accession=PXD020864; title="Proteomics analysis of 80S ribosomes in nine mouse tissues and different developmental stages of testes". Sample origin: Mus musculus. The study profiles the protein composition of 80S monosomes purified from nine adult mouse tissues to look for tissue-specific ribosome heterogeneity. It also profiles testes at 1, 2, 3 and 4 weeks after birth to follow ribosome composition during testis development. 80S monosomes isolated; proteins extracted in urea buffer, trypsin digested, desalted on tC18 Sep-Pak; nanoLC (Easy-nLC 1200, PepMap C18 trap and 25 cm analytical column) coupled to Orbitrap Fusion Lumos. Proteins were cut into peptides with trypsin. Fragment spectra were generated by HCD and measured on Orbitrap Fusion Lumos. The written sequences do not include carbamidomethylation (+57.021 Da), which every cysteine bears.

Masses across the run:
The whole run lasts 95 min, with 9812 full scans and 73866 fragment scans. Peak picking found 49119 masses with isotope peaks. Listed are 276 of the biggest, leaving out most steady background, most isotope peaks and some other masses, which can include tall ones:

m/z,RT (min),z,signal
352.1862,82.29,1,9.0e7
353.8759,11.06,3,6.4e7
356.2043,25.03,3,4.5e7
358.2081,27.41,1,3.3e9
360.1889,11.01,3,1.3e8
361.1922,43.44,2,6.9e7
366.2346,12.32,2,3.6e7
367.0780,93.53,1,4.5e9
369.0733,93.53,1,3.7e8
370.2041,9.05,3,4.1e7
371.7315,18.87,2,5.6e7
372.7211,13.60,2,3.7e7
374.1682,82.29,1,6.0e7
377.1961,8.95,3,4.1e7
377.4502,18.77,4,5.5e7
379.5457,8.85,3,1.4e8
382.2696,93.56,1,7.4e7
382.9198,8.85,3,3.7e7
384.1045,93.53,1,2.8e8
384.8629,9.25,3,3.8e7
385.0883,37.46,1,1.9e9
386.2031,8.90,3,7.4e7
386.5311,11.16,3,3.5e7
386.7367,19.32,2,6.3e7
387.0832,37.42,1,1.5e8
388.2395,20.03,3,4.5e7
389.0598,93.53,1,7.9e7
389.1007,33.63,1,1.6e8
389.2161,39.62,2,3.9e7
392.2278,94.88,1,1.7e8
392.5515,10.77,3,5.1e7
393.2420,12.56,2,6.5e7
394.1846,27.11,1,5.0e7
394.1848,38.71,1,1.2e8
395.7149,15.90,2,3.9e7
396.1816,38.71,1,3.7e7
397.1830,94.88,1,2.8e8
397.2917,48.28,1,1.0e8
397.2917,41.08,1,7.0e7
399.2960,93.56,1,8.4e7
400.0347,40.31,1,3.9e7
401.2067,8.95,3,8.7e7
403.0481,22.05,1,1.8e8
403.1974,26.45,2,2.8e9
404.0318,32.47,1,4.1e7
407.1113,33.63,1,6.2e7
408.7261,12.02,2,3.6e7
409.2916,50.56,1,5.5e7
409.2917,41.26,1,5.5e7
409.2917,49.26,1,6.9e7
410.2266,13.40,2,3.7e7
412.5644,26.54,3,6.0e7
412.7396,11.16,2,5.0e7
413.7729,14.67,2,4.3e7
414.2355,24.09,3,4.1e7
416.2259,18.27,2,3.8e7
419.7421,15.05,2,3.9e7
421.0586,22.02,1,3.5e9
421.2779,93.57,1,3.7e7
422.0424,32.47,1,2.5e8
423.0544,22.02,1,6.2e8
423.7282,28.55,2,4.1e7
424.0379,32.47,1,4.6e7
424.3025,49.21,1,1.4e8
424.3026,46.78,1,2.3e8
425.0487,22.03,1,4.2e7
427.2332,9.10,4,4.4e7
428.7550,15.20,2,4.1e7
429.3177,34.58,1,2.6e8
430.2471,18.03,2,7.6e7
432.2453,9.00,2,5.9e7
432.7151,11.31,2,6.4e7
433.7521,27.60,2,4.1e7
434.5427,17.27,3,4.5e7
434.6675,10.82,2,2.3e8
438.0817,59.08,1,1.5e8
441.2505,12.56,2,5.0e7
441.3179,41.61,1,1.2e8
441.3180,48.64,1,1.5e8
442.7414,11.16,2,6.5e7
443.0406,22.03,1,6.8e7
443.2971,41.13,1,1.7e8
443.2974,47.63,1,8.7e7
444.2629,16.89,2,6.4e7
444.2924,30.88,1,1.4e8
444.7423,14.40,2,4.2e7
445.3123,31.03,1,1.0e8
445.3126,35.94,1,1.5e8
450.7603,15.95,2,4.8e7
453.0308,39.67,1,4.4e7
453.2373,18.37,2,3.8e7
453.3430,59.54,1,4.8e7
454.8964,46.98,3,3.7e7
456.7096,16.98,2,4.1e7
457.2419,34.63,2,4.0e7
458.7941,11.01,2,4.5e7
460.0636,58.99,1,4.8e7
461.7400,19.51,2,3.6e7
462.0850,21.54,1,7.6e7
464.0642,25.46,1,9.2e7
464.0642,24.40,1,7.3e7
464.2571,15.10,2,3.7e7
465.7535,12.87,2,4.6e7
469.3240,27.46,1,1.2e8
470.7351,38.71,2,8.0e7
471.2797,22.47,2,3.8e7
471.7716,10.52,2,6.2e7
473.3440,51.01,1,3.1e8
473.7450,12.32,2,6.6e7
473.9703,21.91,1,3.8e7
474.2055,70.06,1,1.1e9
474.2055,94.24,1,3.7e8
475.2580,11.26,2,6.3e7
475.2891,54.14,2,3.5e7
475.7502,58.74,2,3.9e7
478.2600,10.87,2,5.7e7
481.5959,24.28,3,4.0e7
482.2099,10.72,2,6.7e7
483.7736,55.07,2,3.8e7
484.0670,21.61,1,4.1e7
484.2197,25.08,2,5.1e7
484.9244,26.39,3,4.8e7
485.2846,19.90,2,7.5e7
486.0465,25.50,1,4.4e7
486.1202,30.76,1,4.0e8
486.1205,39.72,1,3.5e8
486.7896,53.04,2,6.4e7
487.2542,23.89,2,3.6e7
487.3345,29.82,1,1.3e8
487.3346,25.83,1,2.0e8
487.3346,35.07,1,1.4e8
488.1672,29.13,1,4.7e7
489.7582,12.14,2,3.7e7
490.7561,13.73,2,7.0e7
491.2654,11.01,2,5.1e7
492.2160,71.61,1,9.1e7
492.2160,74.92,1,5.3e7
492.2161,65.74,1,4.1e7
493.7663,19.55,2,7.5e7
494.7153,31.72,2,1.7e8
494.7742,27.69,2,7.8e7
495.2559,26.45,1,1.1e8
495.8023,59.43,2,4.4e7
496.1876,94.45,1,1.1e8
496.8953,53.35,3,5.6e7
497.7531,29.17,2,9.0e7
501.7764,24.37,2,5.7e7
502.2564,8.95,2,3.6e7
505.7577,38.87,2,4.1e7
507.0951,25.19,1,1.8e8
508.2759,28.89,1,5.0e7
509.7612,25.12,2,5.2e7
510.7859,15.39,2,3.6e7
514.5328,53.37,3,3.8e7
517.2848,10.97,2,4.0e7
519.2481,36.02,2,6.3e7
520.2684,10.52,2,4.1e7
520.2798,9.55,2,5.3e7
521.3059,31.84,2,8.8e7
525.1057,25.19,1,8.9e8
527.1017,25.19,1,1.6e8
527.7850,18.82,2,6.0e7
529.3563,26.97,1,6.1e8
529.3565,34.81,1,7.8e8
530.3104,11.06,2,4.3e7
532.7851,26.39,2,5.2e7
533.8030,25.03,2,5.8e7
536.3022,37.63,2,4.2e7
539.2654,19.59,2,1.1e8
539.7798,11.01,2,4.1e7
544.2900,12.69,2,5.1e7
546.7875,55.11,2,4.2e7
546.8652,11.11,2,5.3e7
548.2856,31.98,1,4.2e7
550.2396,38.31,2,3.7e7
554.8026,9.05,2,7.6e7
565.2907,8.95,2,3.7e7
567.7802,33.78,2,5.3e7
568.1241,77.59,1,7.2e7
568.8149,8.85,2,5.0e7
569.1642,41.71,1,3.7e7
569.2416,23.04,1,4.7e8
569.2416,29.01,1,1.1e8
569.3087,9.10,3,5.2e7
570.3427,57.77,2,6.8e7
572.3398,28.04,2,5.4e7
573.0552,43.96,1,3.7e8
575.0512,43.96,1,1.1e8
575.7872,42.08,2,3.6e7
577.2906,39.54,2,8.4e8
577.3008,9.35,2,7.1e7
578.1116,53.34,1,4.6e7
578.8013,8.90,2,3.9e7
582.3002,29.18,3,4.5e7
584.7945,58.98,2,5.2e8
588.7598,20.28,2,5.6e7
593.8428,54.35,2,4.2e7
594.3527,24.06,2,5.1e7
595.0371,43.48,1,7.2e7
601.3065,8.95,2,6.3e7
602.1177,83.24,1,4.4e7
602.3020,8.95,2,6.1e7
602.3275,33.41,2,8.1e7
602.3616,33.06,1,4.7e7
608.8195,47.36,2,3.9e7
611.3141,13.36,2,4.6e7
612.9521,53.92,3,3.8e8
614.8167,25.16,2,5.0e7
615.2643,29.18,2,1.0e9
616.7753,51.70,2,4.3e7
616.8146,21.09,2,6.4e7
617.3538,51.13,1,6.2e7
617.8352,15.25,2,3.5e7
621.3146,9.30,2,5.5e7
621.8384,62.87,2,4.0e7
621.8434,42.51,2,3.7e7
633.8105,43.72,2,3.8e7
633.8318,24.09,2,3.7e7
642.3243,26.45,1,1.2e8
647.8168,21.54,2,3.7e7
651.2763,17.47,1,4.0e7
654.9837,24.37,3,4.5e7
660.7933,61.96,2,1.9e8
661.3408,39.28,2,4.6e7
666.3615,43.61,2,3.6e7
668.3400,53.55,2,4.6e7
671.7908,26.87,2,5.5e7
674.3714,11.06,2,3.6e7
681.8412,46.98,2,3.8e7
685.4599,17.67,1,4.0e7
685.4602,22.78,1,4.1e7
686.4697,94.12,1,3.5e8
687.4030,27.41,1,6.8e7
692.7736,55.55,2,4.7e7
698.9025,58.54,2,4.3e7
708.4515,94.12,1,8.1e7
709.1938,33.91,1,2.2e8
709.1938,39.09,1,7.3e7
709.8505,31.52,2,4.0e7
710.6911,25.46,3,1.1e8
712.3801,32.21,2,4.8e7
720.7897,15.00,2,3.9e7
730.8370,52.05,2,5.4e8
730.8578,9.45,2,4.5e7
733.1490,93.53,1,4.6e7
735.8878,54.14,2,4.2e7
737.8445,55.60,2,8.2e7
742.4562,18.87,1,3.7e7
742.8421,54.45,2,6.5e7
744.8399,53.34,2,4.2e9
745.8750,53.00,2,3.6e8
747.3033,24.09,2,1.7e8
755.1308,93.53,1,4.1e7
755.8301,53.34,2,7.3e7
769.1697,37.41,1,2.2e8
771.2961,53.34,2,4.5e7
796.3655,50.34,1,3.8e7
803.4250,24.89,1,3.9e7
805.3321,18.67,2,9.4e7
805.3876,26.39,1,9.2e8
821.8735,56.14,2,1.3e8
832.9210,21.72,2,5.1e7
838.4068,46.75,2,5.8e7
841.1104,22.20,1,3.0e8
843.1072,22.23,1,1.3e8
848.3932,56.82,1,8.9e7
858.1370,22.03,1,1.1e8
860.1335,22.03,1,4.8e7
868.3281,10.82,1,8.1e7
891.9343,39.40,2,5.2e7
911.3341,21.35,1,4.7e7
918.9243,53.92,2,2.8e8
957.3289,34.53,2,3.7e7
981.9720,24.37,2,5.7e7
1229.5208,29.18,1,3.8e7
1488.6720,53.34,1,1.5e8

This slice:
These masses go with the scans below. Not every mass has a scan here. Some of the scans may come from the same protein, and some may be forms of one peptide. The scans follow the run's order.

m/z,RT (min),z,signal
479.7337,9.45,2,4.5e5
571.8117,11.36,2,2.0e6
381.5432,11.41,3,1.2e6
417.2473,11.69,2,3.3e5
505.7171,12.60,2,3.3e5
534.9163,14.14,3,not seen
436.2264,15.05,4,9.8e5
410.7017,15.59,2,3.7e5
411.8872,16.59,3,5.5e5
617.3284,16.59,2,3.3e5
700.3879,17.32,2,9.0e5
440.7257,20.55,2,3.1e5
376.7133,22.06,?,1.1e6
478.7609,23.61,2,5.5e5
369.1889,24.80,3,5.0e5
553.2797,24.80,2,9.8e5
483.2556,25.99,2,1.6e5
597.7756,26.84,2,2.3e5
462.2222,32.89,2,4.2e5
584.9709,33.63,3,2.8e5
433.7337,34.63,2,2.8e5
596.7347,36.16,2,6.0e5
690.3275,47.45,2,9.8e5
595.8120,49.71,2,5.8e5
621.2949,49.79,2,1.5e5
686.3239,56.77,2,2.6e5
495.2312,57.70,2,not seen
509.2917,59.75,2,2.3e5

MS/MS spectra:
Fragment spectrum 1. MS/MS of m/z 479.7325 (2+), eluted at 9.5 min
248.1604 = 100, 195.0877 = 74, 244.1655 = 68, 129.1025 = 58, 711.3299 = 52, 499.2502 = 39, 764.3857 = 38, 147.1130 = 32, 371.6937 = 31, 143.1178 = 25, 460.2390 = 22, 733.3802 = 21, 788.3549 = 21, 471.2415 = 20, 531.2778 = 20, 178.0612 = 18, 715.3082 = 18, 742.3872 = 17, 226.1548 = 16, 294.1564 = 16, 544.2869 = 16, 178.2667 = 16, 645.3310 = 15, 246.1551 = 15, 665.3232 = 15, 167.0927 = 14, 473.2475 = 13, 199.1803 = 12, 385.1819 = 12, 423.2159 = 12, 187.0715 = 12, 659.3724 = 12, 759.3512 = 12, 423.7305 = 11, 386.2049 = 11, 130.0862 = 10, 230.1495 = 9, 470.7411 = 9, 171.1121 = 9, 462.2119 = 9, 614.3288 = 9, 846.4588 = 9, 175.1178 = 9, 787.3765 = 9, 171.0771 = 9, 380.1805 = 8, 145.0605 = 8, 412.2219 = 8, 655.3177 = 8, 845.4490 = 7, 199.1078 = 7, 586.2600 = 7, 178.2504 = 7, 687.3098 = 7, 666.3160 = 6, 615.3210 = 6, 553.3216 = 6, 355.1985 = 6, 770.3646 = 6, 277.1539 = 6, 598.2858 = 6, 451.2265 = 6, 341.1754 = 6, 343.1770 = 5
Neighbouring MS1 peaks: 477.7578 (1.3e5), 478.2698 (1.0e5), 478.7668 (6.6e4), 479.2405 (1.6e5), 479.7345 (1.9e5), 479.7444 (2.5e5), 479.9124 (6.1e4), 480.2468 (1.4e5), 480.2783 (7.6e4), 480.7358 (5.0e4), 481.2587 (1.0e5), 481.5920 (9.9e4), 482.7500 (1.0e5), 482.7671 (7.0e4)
Fragment matches: 129.1025: y1-H2O | 130.0862: y1-NH3 | 147.1130: y1 | 167.0927: a2 | 195.0877: b2 | 226.1548: y2-H2O | 244.1655: y2 | 294.1564: b3 | 355.1985: y3-H2O | 451.2265: y7²⁺ | 586.2600: b5 | 665.3232: y5 | 687.3098: a6 | 715.3082: b6 | 764.3857: y6
Top candidate: GHVEYEPK
Probability correct: 99%
From: Glutathione hydrolase 5 proenzyme (Ggt5, Q9Z2A9)
Likely co-fragmented peptide: SGAPTAGPGSR (2+), giving 145.0605: b2 | 175.1178: y1 | 473.2475: y5 | 544.2869: y6 | 645.3310: y7 | 742.3872: y8

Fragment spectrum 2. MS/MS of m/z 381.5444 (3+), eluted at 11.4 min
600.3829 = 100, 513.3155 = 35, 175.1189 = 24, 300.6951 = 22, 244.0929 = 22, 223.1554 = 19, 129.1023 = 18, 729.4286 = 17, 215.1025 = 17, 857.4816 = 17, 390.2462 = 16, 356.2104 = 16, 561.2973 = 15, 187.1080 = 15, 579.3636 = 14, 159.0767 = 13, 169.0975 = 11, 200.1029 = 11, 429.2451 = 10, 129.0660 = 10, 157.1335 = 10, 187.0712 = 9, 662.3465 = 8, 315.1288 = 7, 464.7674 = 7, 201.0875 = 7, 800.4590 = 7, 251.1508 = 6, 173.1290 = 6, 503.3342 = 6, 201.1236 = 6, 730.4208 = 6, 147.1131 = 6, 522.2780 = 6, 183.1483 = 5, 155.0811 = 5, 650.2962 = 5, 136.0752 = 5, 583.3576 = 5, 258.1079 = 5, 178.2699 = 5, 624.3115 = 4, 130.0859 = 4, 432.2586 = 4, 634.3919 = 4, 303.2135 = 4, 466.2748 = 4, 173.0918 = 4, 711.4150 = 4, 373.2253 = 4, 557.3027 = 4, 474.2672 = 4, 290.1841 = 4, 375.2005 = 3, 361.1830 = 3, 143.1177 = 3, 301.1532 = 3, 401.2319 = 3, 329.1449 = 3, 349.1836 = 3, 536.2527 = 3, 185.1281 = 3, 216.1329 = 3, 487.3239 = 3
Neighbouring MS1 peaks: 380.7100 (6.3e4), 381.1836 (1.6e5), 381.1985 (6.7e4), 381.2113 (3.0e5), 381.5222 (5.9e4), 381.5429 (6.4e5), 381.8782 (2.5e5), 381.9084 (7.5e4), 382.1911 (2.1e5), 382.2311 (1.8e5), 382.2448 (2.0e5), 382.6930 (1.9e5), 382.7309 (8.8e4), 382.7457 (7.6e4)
Fragment matches: 129.0660: int AG | 159.0767: int DA-CO | 173.0918: int AE-CO | 173.1290: int IS-CO | 175.1189: y1 | 187.0712: int DA | 187.1080: a2 | 200.1029: int AGA | 201.0875: int AE | 201.1236: int IS | 215.1025: b2 | 216.1329: int SK | 244.0929: int DAG | 258.1079: int GAE | 300.6951: y5²⁺ | 303.2135: y2 | 315.1288: int DAGA | 329.1449: int AGAE | 356.2104: y6-H2O²⁺ | 390.2462: y3 | 429.2451: y8²⁺ | 464.7674: y9²⁺ | 503.3342: y4 | 522.2780: y10²⁺ | 583.3576: y5-NH3 | 600.3829: y5 | 711.4150: y6-H2O | 729.4286: y6 | 800.4590: y7 | 857.4816: y8
Top candidate: VDAGAEPISKR
Probability correct: 99%
From: tRNA methyltransferase 10 homolog A (Trmt10a, Q8C1Z8)

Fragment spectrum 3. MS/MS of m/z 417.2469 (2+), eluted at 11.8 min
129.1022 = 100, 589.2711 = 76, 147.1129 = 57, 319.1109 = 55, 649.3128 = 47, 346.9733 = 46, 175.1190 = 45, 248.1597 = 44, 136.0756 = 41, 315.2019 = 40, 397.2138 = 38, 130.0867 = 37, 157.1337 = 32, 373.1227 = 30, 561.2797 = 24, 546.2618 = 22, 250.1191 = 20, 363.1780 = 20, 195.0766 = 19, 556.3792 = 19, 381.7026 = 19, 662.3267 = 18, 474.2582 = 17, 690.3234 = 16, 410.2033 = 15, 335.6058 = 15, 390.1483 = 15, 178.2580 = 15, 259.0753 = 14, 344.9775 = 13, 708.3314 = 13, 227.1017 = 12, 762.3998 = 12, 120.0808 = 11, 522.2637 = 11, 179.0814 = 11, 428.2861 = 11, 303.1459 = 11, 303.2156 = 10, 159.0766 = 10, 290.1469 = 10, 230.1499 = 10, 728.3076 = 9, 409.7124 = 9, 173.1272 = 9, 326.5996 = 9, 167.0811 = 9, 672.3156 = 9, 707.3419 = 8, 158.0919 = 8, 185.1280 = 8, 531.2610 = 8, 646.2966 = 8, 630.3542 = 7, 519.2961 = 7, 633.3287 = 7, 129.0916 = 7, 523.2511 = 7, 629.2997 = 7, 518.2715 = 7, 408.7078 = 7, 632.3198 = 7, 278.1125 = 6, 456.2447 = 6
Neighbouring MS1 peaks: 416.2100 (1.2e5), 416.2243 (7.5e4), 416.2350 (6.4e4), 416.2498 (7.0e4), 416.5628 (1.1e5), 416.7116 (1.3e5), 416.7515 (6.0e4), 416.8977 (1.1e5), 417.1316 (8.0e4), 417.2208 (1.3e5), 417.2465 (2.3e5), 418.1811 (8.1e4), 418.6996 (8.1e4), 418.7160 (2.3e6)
Fragment matches: 129.1022: y1-H2O | 130.0867: y1-NH3 | 136.0756: Imm-Y | 147.1129: y1 | 250.1191: a2 | 278.1125: b2 | 315.2019: y3 | 428.2861: y4 | 519.2961: b4 | 556.3792: y5
Top candidate: NYKIPAK
Probability correct: 90%
From: Cholesterol side-chain cleavage enzyme, mitochondrial (Cyp11a1, Q9QZ82)

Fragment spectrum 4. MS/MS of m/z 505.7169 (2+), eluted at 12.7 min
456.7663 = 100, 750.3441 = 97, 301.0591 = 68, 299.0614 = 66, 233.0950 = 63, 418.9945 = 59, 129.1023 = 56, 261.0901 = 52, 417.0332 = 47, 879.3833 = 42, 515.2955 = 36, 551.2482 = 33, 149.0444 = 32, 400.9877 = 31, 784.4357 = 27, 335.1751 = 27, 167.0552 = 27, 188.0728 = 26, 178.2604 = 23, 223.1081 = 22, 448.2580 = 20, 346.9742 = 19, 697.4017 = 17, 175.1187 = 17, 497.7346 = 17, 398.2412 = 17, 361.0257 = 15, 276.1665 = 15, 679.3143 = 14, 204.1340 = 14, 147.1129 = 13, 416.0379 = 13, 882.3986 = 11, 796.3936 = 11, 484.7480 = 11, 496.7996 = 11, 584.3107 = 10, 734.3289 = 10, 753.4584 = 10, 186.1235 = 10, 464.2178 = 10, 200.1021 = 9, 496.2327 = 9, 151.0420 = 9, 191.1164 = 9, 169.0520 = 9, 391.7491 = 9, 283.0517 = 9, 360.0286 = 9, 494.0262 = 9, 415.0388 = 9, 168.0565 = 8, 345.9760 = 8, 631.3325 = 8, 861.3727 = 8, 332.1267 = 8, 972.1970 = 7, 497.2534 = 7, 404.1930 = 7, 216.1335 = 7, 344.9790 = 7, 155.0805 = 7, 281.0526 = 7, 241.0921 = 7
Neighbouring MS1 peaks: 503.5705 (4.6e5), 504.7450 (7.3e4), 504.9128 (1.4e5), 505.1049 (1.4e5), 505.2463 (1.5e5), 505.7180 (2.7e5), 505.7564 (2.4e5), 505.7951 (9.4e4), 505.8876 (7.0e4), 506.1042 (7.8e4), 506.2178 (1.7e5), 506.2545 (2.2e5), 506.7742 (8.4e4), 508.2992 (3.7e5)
Fragment matches: 129.1023: y1-H2O | 147.1129: y1 | 186.1235: y2-H2O | 204.1340: y2 | 233.0950: a2 | 261.0901: b2 | 332.1267: b3 | 335.1751: y3 | 464.2178: y4 | 551.2482: y5 | 750.3441: y7 | 861.3727: y8-H2O | 879.3833: y8
Top candidate: MEAQSEMGK
Probability correct: 99%
From: Tumor protein p53-inducible nuclear protein 1 (Trp53inp1, Q9QXE4)

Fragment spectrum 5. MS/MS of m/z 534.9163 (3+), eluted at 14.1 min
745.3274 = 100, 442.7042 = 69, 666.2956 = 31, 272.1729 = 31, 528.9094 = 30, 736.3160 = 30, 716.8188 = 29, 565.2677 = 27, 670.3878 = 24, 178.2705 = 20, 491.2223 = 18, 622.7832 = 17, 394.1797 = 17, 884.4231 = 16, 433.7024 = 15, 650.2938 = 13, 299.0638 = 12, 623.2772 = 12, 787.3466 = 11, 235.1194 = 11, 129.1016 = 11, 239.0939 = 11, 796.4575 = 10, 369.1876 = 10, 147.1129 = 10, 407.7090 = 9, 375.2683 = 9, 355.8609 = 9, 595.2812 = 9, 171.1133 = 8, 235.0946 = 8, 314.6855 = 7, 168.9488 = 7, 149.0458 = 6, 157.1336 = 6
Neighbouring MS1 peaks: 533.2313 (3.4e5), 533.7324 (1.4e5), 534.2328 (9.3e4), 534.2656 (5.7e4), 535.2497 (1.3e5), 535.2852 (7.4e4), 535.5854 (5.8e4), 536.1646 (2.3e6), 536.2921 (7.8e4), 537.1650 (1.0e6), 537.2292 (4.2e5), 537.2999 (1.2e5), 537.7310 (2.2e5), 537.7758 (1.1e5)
Fragment matches: 171.1133: b2 | 272.1729: y2 | 407.7090: y6²⁺ | 528.9094: precursor-H2O³⁺ | 565.2677: y9²⁺ | 622.7832: y10²⁺ | 666.2956: b12²⁺ | 716.8188: y12²⁺ | 736.3160: y13-H2O²⁺ | 745.3274: y13²⁺
Top candidate: LGTSDGEEERQEPR
Probability correct: 90%
From: tRNA methyltransferase 10 homolog A (Trmt10a, Q8C1Z8)

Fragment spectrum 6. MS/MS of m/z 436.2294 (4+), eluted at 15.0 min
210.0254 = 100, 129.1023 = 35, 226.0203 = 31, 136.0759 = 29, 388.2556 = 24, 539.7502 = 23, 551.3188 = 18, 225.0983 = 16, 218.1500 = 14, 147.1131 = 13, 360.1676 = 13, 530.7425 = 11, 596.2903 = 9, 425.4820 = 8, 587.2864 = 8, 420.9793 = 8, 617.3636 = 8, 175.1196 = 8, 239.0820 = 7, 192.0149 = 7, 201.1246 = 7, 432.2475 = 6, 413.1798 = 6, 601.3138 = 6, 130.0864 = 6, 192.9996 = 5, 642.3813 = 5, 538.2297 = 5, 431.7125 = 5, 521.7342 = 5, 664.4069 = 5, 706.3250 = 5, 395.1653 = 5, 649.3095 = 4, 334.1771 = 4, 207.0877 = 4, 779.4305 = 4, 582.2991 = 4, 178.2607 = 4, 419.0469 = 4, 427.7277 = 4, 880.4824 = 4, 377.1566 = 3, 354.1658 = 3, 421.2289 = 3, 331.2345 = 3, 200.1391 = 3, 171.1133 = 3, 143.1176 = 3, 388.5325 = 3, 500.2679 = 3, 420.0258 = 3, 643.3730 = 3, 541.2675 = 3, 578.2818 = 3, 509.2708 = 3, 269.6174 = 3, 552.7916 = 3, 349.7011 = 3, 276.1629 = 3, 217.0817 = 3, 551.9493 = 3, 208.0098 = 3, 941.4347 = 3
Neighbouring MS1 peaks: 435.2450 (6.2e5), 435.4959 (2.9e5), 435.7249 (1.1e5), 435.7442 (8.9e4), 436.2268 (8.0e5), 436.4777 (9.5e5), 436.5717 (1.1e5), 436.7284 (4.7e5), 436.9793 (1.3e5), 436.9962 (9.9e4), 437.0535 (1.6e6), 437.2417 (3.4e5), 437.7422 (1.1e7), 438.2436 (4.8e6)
Fragment matches: 129.1023: y1-H2O | 130.0864: y1-NH3 | 136.0759: Imm-Y | 143.1176: int GL-CO | 147.1131: y1 | 171.1133: int GL | 200.1391: y2-H2O | 201.1246: y2-NH3 | 207.0877: b2-H2O | 217.0817: int TD | 218.1500: y2 | 225.0983: b2 | 276.1629: y5²⁺ | 331.2345: y3 | 334.1771: int IYG | 360.1676: b10³⁺ | 388.2556: y4 | 395.1653: b4-H2O | 413.1798: b4 | 431.7125: b8²⁺ | 500.2679: y9-H2O²⁺ | 509.2708: y9²⁺ | 530.7425: b10-H2O²⁺ | 538.2297: int PSHTD | 539.7502: b10²⁺ | 541.2675: b5 | 551.3188: y5 | 552.7916: y10²⁺ | 587.2864: b11-H2O²⁺ | 596.2903: b11²⁺ | 601.3138: y11²⁺ | 664.4069: y6 | 779.4305: y7 | 880.4824: y8
Top candidate: HSTSKPSHTDIYGLAK
Probability correct: 90%
From: Ceramide synthase 3 (Cers3, Q1A3B0)

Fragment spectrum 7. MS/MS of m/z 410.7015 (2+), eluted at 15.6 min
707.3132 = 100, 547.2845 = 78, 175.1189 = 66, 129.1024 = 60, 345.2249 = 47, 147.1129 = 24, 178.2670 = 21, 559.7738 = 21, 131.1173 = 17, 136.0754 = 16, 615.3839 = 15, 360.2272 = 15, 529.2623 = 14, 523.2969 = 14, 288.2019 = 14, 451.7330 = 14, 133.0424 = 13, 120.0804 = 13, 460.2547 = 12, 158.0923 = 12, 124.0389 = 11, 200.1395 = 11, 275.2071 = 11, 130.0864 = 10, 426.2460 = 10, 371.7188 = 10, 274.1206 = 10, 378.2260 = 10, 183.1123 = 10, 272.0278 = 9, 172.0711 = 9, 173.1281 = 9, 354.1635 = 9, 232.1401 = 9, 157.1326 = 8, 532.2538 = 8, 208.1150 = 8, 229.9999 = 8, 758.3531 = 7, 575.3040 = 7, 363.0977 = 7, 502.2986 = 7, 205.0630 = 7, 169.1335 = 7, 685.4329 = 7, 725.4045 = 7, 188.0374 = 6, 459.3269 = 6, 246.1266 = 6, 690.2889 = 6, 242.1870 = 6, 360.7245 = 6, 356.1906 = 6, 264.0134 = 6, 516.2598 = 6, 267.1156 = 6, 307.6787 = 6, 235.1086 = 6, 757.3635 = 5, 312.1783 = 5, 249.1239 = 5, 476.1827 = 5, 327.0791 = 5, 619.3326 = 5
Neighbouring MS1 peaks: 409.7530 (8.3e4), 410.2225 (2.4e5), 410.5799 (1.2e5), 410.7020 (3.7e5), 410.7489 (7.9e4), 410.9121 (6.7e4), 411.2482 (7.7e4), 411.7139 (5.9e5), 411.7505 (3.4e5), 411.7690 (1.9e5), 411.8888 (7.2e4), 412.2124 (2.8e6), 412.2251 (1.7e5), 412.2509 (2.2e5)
Fragment matches: 133.0424: Imm-C(cam) | 158.0923: y1-NH3 | 175.1189: y1 | 232.1401: y2 | 246.1266: a2 | 274.1206: b2 | 345.2249: y3 | 354.1635: y6²⁺ | 363.0977: int CSD | 460.2547: y4 | 476.1827: b4 | 547.2845: y5 | 690.2889: y6-NH3 | 707.3132: y6
Top candidate: ICSDIGR
Probability correct: 99%
From: Glutathione hydrolase 5 proenzyme (Ggt5, Q9Z2A9)

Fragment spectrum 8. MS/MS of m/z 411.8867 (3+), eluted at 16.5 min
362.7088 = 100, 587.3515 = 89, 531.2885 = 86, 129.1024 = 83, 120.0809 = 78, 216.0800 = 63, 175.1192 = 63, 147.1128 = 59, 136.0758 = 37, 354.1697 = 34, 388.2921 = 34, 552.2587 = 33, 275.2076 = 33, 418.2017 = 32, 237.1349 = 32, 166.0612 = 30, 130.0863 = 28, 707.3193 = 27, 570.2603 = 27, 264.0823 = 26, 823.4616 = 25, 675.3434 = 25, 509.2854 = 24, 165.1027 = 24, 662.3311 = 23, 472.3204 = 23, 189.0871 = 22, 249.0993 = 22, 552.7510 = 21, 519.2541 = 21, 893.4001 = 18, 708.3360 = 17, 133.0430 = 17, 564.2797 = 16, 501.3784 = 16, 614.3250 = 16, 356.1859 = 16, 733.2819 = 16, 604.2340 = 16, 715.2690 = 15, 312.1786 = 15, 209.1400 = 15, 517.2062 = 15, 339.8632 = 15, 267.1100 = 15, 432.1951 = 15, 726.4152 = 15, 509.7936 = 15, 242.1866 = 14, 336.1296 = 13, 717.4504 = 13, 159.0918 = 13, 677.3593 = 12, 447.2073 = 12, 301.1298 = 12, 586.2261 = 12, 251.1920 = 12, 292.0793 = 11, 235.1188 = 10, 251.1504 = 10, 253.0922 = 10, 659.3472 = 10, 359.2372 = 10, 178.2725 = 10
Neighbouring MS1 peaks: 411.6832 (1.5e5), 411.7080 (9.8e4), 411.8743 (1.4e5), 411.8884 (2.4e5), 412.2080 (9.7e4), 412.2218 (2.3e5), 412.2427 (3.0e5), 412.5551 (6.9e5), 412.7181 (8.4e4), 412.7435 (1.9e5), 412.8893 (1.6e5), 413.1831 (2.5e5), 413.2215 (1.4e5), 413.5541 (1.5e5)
Fragment matches: 129.1024: y1-H2O | 130.0863: y1-NH3 | 136.0758: Imm-Y | 147.1128: y1 | 189.0871: a2 | 251.1920: y4²⁺ | 275.2076: y2 | 336.1296: b3-H2O | 339.8632: y8³⁺ | 388.2921: y3 | 501.3784: y4 | 509.2854: y8²⁺ | 517.2062: b4 | 586.2261: b5-H2O | 604.2340: b5 | 715.2690: b6-H2O | 717.4504: y6 | 733.2819: b6
Top candidate: SEHYSELIKK
Probability correct: 99%
From: tRNA methyltransferase 10 homolog A (Trmt10a, Q8C1Z8)

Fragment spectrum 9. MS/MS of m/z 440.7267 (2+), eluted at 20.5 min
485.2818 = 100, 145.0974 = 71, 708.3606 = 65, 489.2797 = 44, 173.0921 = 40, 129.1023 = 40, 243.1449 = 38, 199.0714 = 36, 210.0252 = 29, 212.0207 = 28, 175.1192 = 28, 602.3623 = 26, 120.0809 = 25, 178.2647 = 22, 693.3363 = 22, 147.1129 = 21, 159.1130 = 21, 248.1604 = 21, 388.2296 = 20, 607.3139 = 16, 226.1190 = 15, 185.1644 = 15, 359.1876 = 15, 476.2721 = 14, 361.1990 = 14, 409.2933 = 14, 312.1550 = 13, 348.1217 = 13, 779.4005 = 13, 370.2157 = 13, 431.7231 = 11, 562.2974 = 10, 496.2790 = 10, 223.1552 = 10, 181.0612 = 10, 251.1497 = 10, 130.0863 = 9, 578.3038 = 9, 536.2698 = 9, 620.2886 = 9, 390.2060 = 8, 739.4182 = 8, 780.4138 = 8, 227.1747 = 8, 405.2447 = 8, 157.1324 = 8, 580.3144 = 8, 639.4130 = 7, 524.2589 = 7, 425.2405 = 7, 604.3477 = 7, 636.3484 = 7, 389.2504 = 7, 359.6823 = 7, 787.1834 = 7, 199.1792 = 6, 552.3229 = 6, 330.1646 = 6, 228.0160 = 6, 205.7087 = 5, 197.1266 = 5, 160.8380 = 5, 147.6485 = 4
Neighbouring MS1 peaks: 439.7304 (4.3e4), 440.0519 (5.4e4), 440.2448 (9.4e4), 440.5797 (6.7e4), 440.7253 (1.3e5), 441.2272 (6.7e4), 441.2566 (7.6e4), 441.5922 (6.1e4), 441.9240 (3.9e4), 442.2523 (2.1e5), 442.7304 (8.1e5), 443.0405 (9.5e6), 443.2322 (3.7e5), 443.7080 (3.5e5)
Fragment matches: 129.1023: y1-H2O | 130.0863: y1-NH3 | 145.0974: a2 | 147.1129: y1 | 173.0921: b2 | 248.1604: y2 | 312.1550: int DLT-H2O | 330.1646: int DLT | 348.1217: int TMD | 390.2060: y7²⁺ | 431.7231: precursor-H2O²⁺ | 476.2721: y4 | 607.3139: y5 | 708.3606: y6 | 779.4005: y7
Top candidate: TATMDLTK
Probability correct: 99%
From: Serine/threonine-protein kinase 31 (Stk31, Q99MW1)

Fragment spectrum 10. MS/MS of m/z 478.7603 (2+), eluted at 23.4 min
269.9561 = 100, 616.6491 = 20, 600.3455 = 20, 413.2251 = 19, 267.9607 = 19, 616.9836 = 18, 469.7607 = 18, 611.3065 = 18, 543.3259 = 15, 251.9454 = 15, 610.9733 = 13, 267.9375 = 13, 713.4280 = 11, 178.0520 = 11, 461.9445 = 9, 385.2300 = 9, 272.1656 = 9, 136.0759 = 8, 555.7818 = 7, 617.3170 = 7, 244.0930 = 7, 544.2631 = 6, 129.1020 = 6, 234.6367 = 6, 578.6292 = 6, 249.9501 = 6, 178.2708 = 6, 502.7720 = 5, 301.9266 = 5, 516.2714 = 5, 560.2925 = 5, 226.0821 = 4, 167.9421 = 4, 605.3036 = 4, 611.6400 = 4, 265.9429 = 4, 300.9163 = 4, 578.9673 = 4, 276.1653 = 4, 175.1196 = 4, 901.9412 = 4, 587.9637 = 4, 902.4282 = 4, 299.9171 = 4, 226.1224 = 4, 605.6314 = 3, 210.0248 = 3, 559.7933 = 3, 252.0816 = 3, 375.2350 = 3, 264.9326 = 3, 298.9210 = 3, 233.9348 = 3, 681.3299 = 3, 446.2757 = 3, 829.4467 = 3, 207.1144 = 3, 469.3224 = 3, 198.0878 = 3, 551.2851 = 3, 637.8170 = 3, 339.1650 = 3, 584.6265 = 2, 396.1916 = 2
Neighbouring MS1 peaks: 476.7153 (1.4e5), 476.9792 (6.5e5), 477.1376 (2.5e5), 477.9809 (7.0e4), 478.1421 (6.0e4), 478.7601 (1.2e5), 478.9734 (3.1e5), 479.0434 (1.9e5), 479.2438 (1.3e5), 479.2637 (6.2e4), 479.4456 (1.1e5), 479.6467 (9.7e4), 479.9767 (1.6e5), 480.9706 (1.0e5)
Fragment matches: 175.1196: y1 | 226.0821: b2-H2O | 244.0930: b2 | 272.1656: y5²⁺ | 276.1653: y2 | 339.1650: b3-H2O | 375.2350: y3 | 396.1916: b4-H2O | 446.2757: y4 | 469.7607: precursor-H2O²⁺ | 543.3259: y5 | 600.3455: y6 | 713.4280: y7
Top candidate: QDLGPAVTR
Probability correct: 99%
From: Cholesterol side-chain cleavage enzyme, mitochondrial (Cyp11a1, Q9QZ82)

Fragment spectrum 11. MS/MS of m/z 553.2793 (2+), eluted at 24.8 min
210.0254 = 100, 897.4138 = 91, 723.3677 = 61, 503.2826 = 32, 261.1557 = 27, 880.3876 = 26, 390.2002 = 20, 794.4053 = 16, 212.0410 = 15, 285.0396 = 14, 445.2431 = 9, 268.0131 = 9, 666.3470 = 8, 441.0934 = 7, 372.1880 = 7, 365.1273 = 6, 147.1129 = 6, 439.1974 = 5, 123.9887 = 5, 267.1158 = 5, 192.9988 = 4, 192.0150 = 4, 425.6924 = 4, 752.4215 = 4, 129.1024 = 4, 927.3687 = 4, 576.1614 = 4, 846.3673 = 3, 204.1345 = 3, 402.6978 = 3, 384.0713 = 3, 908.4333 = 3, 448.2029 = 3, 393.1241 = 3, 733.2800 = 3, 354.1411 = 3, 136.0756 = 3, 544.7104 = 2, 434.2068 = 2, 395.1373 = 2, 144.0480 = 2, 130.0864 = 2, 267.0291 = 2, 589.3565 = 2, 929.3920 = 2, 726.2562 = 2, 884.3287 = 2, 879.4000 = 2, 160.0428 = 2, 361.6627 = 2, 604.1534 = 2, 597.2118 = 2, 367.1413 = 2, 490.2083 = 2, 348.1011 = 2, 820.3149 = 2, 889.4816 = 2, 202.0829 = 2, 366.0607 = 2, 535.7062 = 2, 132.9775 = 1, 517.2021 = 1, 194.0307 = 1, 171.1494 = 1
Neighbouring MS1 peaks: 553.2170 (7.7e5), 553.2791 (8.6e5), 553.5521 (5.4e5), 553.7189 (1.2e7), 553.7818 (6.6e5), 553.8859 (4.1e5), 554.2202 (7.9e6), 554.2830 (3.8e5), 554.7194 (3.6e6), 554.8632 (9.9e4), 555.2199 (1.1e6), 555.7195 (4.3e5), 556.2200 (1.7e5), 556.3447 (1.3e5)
Relative to scan 8, this peptide measures about 128.09 Da lighter. Recurring here: scan 8's b4, b6 and y1. Moved by the same mass, divided by the ion's charge: that scan's y6 to 589.3565 (y5 here), y8²⁺ to 445.2431 (y7²⁺ here).
Fragment matches: 129.1024: y1-H2O | 130.0864: y1-NH3 | 136.0756: Imm-Y | 147.1129: y1 | 354.1411: b3 | 367.1413: b6²⁺ | 445.2431: y7²⁺ | 517.2021: b4 | 589.3565: y5 | 733.2800: b6 | 752.4215: y6 | 846.3673: b7 | 889.4816: y7
Top candidate: SEHYSELIK
Probability correct: 90%
From: tRNA methyltransferase 10 homolog A (Trmt10a, Q8C1Z8)

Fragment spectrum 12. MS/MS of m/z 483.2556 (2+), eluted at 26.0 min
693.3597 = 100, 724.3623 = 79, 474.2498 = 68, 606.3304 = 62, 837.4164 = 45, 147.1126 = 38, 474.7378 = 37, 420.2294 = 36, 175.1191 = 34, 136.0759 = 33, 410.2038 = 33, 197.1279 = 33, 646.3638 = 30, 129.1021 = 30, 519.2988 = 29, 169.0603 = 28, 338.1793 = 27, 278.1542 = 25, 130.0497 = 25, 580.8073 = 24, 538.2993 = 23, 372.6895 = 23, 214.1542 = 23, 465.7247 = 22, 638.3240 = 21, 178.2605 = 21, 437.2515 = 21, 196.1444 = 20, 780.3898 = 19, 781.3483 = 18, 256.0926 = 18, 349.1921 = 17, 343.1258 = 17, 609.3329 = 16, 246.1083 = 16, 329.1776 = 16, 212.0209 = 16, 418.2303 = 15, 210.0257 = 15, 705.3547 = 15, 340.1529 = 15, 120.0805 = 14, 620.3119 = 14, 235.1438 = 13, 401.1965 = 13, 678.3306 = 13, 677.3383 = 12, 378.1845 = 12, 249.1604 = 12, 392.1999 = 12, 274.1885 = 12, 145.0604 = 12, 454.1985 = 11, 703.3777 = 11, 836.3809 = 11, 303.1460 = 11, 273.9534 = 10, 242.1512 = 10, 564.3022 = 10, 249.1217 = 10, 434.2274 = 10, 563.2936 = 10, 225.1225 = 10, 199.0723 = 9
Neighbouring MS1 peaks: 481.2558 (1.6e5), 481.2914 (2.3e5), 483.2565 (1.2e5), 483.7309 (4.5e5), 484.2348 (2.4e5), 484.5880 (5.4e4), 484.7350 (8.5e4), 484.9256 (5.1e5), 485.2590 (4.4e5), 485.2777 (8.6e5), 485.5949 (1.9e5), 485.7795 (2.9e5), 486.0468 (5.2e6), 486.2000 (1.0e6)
Fragment matches: 136.0759: Imm-Y | 175.1191: y1 | 214.1542: a2 | 225.1225: b2-NH3 | 242.1512: b2 | 274.1885: y2 | 329.1776: a3 | 340.1529: b3-NH3 | 410.2038: b4-H2O | 420.2294: y3-NH3 | 437.2515: y3 | 474.2498: precursor-H2O²⁺ | 474.7378: precursor-NH3²⁺ | 538.2993: y4 | 609.3329: y5 | 724.3623: y6
Top candidate: QIDATYVR
Probability correct: 99%
From: Protein phosphatase 1 regulatory subunit 7 (Ppp1r7, Q3UM45)

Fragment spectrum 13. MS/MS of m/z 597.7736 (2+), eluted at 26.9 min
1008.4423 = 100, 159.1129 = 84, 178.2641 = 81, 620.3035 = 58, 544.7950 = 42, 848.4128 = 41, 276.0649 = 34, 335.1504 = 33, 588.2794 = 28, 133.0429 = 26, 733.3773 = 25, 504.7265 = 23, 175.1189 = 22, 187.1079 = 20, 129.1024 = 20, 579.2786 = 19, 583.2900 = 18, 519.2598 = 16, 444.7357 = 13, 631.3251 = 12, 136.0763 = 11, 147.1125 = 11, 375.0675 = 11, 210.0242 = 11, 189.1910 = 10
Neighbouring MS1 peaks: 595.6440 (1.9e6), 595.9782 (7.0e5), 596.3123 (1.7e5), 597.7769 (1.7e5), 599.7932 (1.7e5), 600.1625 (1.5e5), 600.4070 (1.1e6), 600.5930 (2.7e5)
Fragment matches: 133.0429: Imm-C(cam) | 159.1129: a2 | 175.1189: y1 | 187.1079: b2 | 276.0649: int CD | 504.7265: y8²⁺ | 519.2598: y4 | 620.3035: y5 | 733.3773: y6 | 848.4128: y7 | 1008.4423: y8
Top candidate: SVCDLTQTDR
Probability correct: 99%
From: U11/U12 small nuclear ribonucleoprotein 48 kDa protein (Snrnp48, Q9D361)

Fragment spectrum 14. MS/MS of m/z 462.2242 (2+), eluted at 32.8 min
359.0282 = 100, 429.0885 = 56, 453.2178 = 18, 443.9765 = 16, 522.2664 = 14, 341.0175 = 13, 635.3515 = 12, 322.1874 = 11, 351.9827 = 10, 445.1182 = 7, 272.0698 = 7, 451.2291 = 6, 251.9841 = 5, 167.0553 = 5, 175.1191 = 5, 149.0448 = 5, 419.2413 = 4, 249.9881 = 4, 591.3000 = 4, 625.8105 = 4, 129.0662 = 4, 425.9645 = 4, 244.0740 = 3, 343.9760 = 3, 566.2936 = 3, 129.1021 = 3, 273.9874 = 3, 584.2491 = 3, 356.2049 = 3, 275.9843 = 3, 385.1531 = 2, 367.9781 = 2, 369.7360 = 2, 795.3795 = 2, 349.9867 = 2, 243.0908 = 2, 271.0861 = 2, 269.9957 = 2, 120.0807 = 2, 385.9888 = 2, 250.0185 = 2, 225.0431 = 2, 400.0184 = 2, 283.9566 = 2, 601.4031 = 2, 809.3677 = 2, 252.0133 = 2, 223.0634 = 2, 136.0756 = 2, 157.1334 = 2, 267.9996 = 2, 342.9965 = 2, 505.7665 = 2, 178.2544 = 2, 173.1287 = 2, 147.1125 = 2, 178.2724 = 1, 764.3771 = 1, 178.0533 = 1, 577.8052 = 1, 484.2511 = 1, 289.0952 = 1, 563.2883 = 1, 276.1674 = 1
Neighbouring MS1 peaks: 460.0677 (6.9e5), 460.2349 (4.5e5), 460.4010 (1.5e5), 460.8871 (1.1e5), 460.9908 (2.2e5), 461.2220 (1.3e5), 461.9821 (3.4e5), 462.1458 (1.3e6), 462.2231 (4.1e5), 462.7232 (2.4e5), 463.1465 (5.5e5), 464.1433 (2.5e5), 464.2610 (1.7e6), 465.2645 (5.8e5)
Fragment matches: 120.0807: Imm-F | 175.1191: y1 | 271.0861: b2-H2O | 272.0698: b2-NH3 | 289.0952: b2 | 322.1874: y2 | 385.1531: b3-NH3 | 451.2291: y3 | 453.2178: precursor-H2O²⁺ | 522.2664: y4 | 584.2491: b5-H2O | 635.3515: y5 | 795.3795: y6
Top candidate: QCLAEFR
Probability correct: 99%
From: Probable rRNA-processing protein EBP2 (Ebna1bp2, Q9D903)

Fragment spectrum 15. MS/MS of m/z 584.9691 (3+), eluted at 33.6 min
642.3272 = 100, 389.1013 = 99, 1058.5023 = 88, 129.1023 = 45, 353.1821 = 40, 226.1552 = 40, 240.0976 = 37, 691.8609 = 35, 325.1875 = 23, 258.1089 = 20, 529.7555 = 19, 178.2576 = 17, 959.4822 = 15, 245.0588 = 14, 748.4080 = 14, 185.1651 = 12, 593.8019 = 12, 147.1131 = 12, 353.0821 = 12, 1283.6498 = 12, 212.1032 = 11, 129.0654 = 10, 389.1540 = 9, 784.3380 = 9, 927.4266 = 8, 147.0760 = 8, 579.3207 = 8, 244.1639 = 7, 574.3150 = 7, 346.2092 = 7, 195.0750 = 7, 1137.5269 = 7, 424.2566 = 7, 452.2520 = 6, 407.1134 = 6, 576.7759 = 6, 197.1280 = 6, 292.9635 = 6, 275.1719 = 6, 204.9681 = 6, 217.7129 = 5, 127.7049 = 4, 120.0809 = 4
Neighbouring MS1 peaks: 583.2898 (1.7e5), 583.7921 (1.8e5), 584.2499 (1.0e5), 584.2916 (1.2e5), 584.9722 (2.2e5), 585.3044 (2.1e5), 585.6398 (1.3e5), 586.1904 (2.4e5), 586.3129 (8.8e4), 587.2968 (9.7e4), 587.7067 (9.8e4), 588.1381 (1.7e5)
Fragment matches: no ion series assigned
Top candidate: unassigned

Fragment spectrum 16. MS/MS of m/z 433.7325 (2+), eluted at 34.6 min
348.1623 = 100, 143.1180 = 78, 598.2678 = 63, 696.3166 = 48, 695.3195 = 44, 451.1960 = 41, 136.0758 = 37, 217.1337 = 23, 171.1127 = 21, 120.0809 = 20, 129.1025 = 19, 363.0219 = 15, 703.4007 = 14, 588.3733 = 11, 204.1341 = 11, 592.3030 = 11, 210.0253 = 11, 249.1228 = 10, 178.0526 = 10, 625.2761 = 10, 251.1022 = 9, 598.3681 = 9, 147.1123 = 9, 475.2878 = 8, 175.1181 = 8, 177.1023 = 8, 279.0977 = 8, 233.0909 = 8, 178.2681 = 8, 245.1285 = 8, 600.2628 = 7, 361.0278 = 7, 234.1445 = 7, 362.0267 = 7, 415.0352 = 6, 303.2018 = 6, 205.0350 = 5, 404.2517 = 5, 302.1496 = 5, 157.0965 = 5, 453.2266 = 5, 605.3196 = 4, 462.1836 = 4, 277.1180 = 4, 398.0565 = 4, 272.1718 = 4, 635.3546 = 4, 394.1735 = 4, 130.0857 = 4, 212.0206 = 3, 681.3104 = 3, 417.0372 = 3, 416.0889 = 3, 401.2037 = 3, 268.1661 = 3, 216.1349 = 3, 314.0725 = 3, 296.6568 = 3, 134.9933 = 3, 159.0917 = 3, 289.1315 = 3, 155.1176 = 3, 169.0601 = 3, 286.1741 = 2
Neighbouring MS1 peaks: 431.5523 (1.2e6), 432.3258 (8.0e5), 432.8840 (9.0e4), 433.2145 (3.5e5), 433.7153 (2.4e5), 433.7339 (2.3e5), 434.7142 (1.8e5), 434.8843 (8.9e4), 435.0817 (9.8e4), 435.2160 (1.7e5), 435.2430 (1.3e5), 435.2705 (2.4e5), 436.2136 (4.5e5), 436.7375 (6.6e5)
Fragment matches: 129.1025: y1-H2O | 130.0857: y1-NH3 | 136.0758: Imm-Y | 147.1123: y1 | 204.1341: y2 | 251.1022: a2 | 279.0977: b2 | 286.1741: y3-NH3 | 303.2018: y3 | 404.2517: y4 | 475.2878: y5 | 588.3733: y6 | 703.4007: y7
Top candidate: YDLATVGK
Probability correct: 99%
From: GPI-anchor transamidase component GPAA1 (Gpaa1, Q9WTK3)
Likely co-fragmented peptide: GLPFGCSK (2+), giving 171.1127: b2 | 234.1445: y2 | 268.1661: b3 | 394.1735: y3 | 451.1960: y4 | 598.2678: y5 | 695.3195: y6

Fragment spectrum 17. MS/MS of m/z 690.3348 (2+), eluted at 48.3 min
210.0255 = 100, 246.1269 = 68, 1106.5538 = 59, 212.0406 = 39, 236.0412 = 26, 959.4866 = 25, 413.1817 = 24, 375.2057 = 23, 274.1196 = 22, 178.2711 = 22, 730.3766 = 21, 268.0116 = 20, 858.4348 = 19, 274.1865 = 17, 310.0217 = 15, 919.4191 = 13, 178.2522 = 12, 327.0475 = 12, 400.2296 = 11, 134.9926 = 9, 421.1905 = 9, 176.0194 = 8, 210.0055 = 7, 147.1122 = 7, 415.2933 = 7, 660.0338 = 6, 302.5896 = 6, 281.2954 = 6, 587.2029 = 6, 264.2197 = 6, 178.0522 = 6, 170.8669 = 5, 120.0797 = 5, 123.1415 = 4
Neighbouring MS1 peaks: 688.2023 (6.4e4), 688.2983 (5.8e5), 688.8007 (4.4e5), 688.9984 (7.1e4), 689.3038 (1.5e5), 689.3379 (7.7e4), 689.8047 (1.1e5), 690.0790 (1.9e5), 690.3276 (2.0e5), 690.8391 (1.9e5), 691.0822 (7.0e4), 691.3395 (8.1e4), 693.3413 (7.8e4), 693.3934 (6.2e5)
Fragment matches: 120.0797: Imm-F | 246.1269: a2 | 274.1196: b2 | 274.1865: y2 | 421.1905: b3 | 730.3766: y6 | 858.4348: y7 | 959.4866: y8 | 1106.5538: y9
Top candidate: CIFTQNVQDVR
Probability correct: 90%
From: Ceramide synthase 3 (Cers3, Q1A3B0)

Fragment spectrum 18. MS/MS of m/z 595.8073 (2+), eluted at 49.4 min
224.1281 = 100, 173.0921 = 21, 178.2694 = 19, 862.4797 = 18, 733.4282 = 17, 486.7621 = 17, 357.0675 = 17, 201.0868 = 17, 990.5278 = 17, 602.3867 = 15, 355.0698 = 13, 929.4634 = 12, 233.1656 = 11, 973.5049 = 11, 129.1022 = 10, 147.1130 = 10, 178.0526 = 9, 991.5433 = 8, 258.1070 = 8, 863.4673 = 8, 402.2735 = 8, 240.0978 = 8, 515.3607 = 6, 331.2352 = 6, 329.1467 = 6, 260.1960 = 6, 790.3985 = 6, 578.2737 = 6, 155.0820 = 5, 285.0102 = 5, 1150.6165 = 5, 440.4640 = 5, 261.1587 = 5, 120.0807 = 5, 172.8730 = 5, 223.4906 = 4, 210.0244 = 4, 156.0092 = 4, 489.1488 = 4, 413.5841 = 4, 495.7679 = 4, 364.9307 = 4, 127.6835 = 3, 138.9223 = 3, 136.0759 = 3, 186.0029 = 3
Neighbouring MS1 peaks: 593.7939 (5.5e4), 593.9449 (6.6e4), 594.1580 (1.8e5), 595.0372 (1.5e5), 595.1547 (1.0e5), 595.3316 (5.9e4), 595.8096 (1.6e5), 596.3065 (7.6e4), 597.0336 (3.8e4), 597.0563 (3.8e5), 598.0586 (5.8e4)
Fragment matches: 129.1022: y1-H2O | 147.1130: y1 | 173.0921: a2 | 201.0868: b2 | 260.1960: y2 | 329.1467: b3 | 331.2352: y3 | 402.2735: y4 | 486.7621: y9-H2O²⁺ | 495.7679: y9²⁺ | 515.3607: y5 | 602.3867: y6 | 733.4282: y7 | 862.4797: y8 | 973.5049: y9-NH3 | 990.5278: y9
Top candidate: AEQEMSLAALK
Probability correct: 99%
From: mRNA-decapping enzyme 1A (Dcp1a, Q91YD3)

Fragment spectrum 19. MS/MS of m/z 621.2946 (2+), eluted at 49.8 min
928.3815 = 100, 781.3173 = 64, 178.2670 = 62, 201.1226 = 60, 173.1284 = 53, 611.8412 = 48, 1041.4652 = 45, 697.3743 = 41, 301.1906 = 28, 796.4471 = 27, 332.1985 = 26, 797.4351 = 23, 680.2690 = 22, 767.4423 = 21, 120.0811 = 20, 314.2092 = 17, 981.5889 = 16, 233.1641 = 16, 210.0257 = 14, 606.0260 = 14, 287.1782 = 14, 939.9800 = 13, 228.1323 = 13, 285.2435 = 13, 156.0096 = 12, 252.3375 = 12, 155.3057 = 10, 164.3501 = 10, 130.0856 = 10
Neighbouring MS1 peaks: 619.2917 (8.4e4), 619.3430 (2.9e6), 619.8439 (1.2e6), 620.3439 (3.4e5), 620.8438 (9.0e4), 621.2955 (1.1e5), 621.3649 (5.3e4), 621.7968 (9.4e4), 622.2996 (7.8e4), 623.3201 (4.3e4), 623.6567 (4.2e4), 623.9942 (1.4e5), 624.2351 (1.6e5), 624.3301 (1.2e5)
Fragment matches: 120.0811: Imm-F | 173.1284: a2 | 201.1226: b2 | 314.2092: b3 | 680.2690: y5 | 781.3173: y6 | 928.3815: y7 | 1041.4652: y8
Top candidate: SLLFTCESER
Probability correct: 90%
From: Cancer-associated gene 1 protein homolog (Cage1, Q5IR70)

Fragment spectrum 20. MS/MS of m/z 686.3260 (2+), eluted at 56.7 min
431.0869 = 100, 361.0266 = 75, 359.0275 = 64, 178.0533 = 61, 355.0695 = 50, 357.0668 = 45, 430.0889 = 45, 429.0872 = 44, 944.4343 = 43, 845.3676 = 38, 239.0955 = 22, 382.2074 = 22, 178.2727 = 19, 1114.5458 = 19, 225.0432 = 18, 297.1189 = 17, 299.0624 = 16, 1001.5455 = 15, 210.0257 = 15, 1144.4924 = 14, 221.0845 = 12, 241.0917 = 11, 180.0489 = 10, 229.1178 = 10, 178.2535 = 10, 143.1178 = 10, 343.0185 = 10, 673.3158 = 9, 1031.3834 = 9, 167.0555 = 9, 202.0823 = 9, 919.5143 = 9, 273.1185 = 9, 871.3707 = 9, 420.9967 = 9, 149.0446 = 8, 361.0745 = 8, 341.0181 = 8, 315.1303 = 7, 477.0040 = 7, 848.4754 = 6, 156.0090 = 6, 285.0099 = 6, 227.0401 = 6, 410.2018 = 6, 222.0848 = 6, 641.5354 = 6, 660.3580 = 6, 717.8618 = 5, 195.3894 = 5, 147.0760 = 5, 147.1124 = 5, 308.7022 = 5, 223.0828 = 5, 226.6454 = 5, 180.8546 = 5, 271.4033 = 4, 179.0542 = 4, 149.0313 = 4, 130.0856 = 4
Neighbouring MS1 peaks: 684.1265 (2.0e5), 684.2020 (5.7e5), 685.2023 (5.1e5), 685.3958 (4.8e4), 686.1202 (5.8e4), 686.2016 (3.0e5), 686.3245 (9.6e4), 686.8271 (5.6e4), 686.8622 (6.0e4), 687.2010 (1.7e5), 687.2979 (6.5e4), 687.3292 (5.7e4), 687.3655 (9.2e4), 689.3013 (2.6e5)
Fragment matches: 130.0856: y1-NH3 | 147.1124: y1 | 297.1189: b3-H2O | 315.1303: b3 | 410.2018: b4-H2O | 673.3158: y5 | 845.3676: y7 | 944.4343: y8 | 1114.5458: y10
Top candidate: EQGIVGDYDFTK
Probability correct: 90%
From: Serine/threonine-protein kinase 31 (Stk31, Q99MW1)

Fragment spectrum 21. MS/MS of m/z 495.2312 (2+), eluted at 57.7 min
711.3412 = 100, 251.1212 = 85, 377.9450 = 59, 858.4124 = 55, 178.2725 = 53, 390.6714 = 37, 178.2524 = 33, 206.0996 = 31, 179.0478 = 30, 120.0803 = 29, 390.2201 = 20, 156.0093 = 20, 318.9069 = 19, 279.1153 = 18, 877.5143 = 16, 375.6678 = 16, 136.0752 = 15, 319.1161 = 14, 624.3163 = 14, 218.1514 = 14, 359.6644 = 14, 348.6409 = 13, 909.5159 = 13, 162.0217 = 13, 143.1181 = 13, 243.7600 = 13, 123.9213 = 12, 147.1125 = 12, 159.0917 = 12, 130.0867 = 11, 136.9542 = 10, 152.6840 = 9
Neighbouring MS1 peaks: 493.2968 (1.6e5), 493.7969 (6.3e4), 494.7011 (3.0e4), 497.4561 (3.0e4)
Fragment matches: 120.0803: Imm-F | 130.0867: y1-NH3 | 136.0752: Imm-Y | 147.1125: y1 | 159.0917: Imm-W | 251.1212: a2 | 279.1153: b2 | 390.2201: y3 | 624.3163: y5 | 711.3412: y6 | 858.4124: y7
Top candidate: MFSYAGWK
Probability correct: 99%
From: Ceramide synthase 3 (Cers3, Q1A3B0)

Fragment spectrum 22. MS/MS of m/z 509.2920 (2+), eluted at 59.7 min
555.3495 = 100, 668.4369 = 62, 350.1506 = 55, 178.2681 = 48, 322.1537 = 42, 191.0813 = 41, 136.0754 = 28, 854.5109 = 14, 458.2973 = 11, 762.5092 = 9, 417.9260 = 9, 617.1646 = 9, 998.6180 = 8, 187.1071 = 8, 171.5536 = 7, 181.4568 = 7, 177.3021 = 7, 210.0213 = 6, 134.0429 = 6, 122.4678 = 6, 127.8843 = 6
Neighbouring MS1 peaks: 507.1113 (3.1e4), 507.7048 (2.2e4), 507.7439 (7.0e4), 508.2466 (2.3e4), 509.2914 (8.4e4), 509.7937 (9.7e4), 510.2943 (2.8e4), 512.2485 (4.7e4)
Fragment matches: 136.0754: Imm-Y | 322.1537: a2 | 350.1506: b2 | 458.2973: y4 | 555.3495: y5 | 668.4369: y6 | 854.5109: y7
Top candidate: YWLPPTIK
Probability correct: 99%
From: Ceramide synthase 3 (Cers3, Q1A3B0)

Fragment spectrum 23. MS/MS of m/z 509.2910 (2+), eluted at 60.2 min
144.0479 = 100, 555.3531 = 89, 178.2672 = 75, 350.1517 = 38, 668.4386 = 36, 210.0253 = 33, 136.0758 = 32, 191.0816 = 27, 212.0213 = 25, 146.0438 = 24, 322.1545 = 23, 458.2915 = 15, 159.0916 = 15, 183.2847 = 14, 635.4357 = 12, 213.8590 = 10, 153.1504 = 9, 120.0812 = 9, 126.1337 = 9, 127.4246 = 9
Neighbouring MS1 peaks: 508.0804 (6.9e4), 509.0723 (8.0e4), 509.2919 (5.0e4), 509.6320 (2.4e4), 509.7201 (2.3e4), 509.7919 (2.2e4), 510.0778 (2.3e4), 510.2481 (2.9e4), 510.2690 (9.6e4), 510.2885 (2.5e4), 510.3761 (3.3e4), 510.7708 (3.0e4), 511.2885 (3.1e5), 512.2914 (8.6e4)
Same precursor as scan 22. Recurring here: scan 22's b2, y4, y5 and y6.
Fragment matches: 136.0758: Imm-Y | 159.0916: Imm-W | 322.1545: a2 | 350.1517: b2 | 458.2915: y4 | 555.3531: y5 | 668.4386: y6
Top candidate: YWLPPTIK
Probability correct: 90%
From: Ceramide synthase 3 (Cers3, Q1A3B0)

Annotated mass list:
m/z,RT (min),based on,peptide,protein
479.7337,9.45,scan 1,GHVEYEPK,Ggt5
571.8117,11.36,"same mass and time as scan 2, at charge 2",VDAGAEPISKR,Trmt10a
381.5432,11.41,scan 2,VDAGAEPISKR,Trmt10a
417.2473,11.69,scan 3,NYKIPAK,Cyp11a1
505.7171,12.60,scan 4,MEAQSEMGK,Trp53inp1
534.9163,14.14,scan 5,LGTSDGEEERQEPR,Trmt10a
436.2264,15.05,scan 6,HSTSKPSHTDIYGLAK,Cers3
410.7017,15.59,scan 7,ICSDIGR,Ggt5
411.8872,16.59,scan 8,SEHYSELIKK,Trmt10a
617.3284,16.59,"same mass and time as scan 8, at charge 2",SEHYSELIKK,Trmt10a
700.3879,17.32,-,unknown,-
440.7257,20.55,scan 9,TATMDLTK,Stk31
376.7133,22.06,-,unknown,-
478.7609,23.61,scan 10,QDLGPAVTR,Cyp11a1
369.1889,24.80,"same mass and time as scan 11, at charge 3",SEHYSELIK,Trmt10a
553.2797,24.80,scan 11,SEHYSELIK,Trmt10a
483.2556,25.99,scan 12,QIDATYVR,Ppp1r7
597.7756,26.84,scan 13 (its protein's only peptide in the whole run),SVCDLTQTDR,Snrnp48 (rests on one peptide)
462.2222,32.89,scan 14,QCLAEFR,Ebna1bp2
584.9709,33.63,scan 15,unknown,-
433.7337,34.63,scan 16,YDLATVGK,Gpaa1
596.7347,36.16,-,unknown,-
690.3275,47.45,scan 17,CIFTQNVQDVR,Cers3
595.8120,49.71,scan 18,AEQEMSLAALK,Dcp1a
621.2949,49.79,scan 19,SLLFTCESER,Cage1
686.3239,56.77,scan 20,EQGIVGDYDFTK,Stk31
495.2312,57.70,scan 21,MFSYAGWK,Cers3
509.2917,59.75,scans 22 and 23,YWLPPTIK,Cers3

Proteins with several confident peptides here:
- Scans 1 and 7: 2 peptides of Glutathione hydrolase 5 proenzyme (Ggt5, Q9Z2A9). These scans cover residues 52-58 and 513-520 of its 573 residues.
- Scans 2, 5, 8 and 11: 4 peptides of tRNA methyltransferase 10 homolog A (Trmt10a, Q8C1Z8). These scans cover residues 19-43 and 170-179 of its 328 residues.
- Scans 3 and 10: 2 peptides of Cholesterol side-chain cleavage enzyme, mitochondrial (Cyp11a1, Q9QZ82). These scans cover residues 402-408 and 512-520 of its 526 residues.
- Scans 6, 17, 21, 22 and 23: 4 peptides of Ceramide synthase 3 (Cers3, Q1A3B0). These scans cover residues 14-21, 89-104, 250-257 and 329-339 of its 383 residues.
- Scans 9 and 20: 2 peptides of Serine/threonine-protein kinase 31 (Stk31, Q99MW1). These scans cover residues 343-350 and 867-878 of its 1018 residues.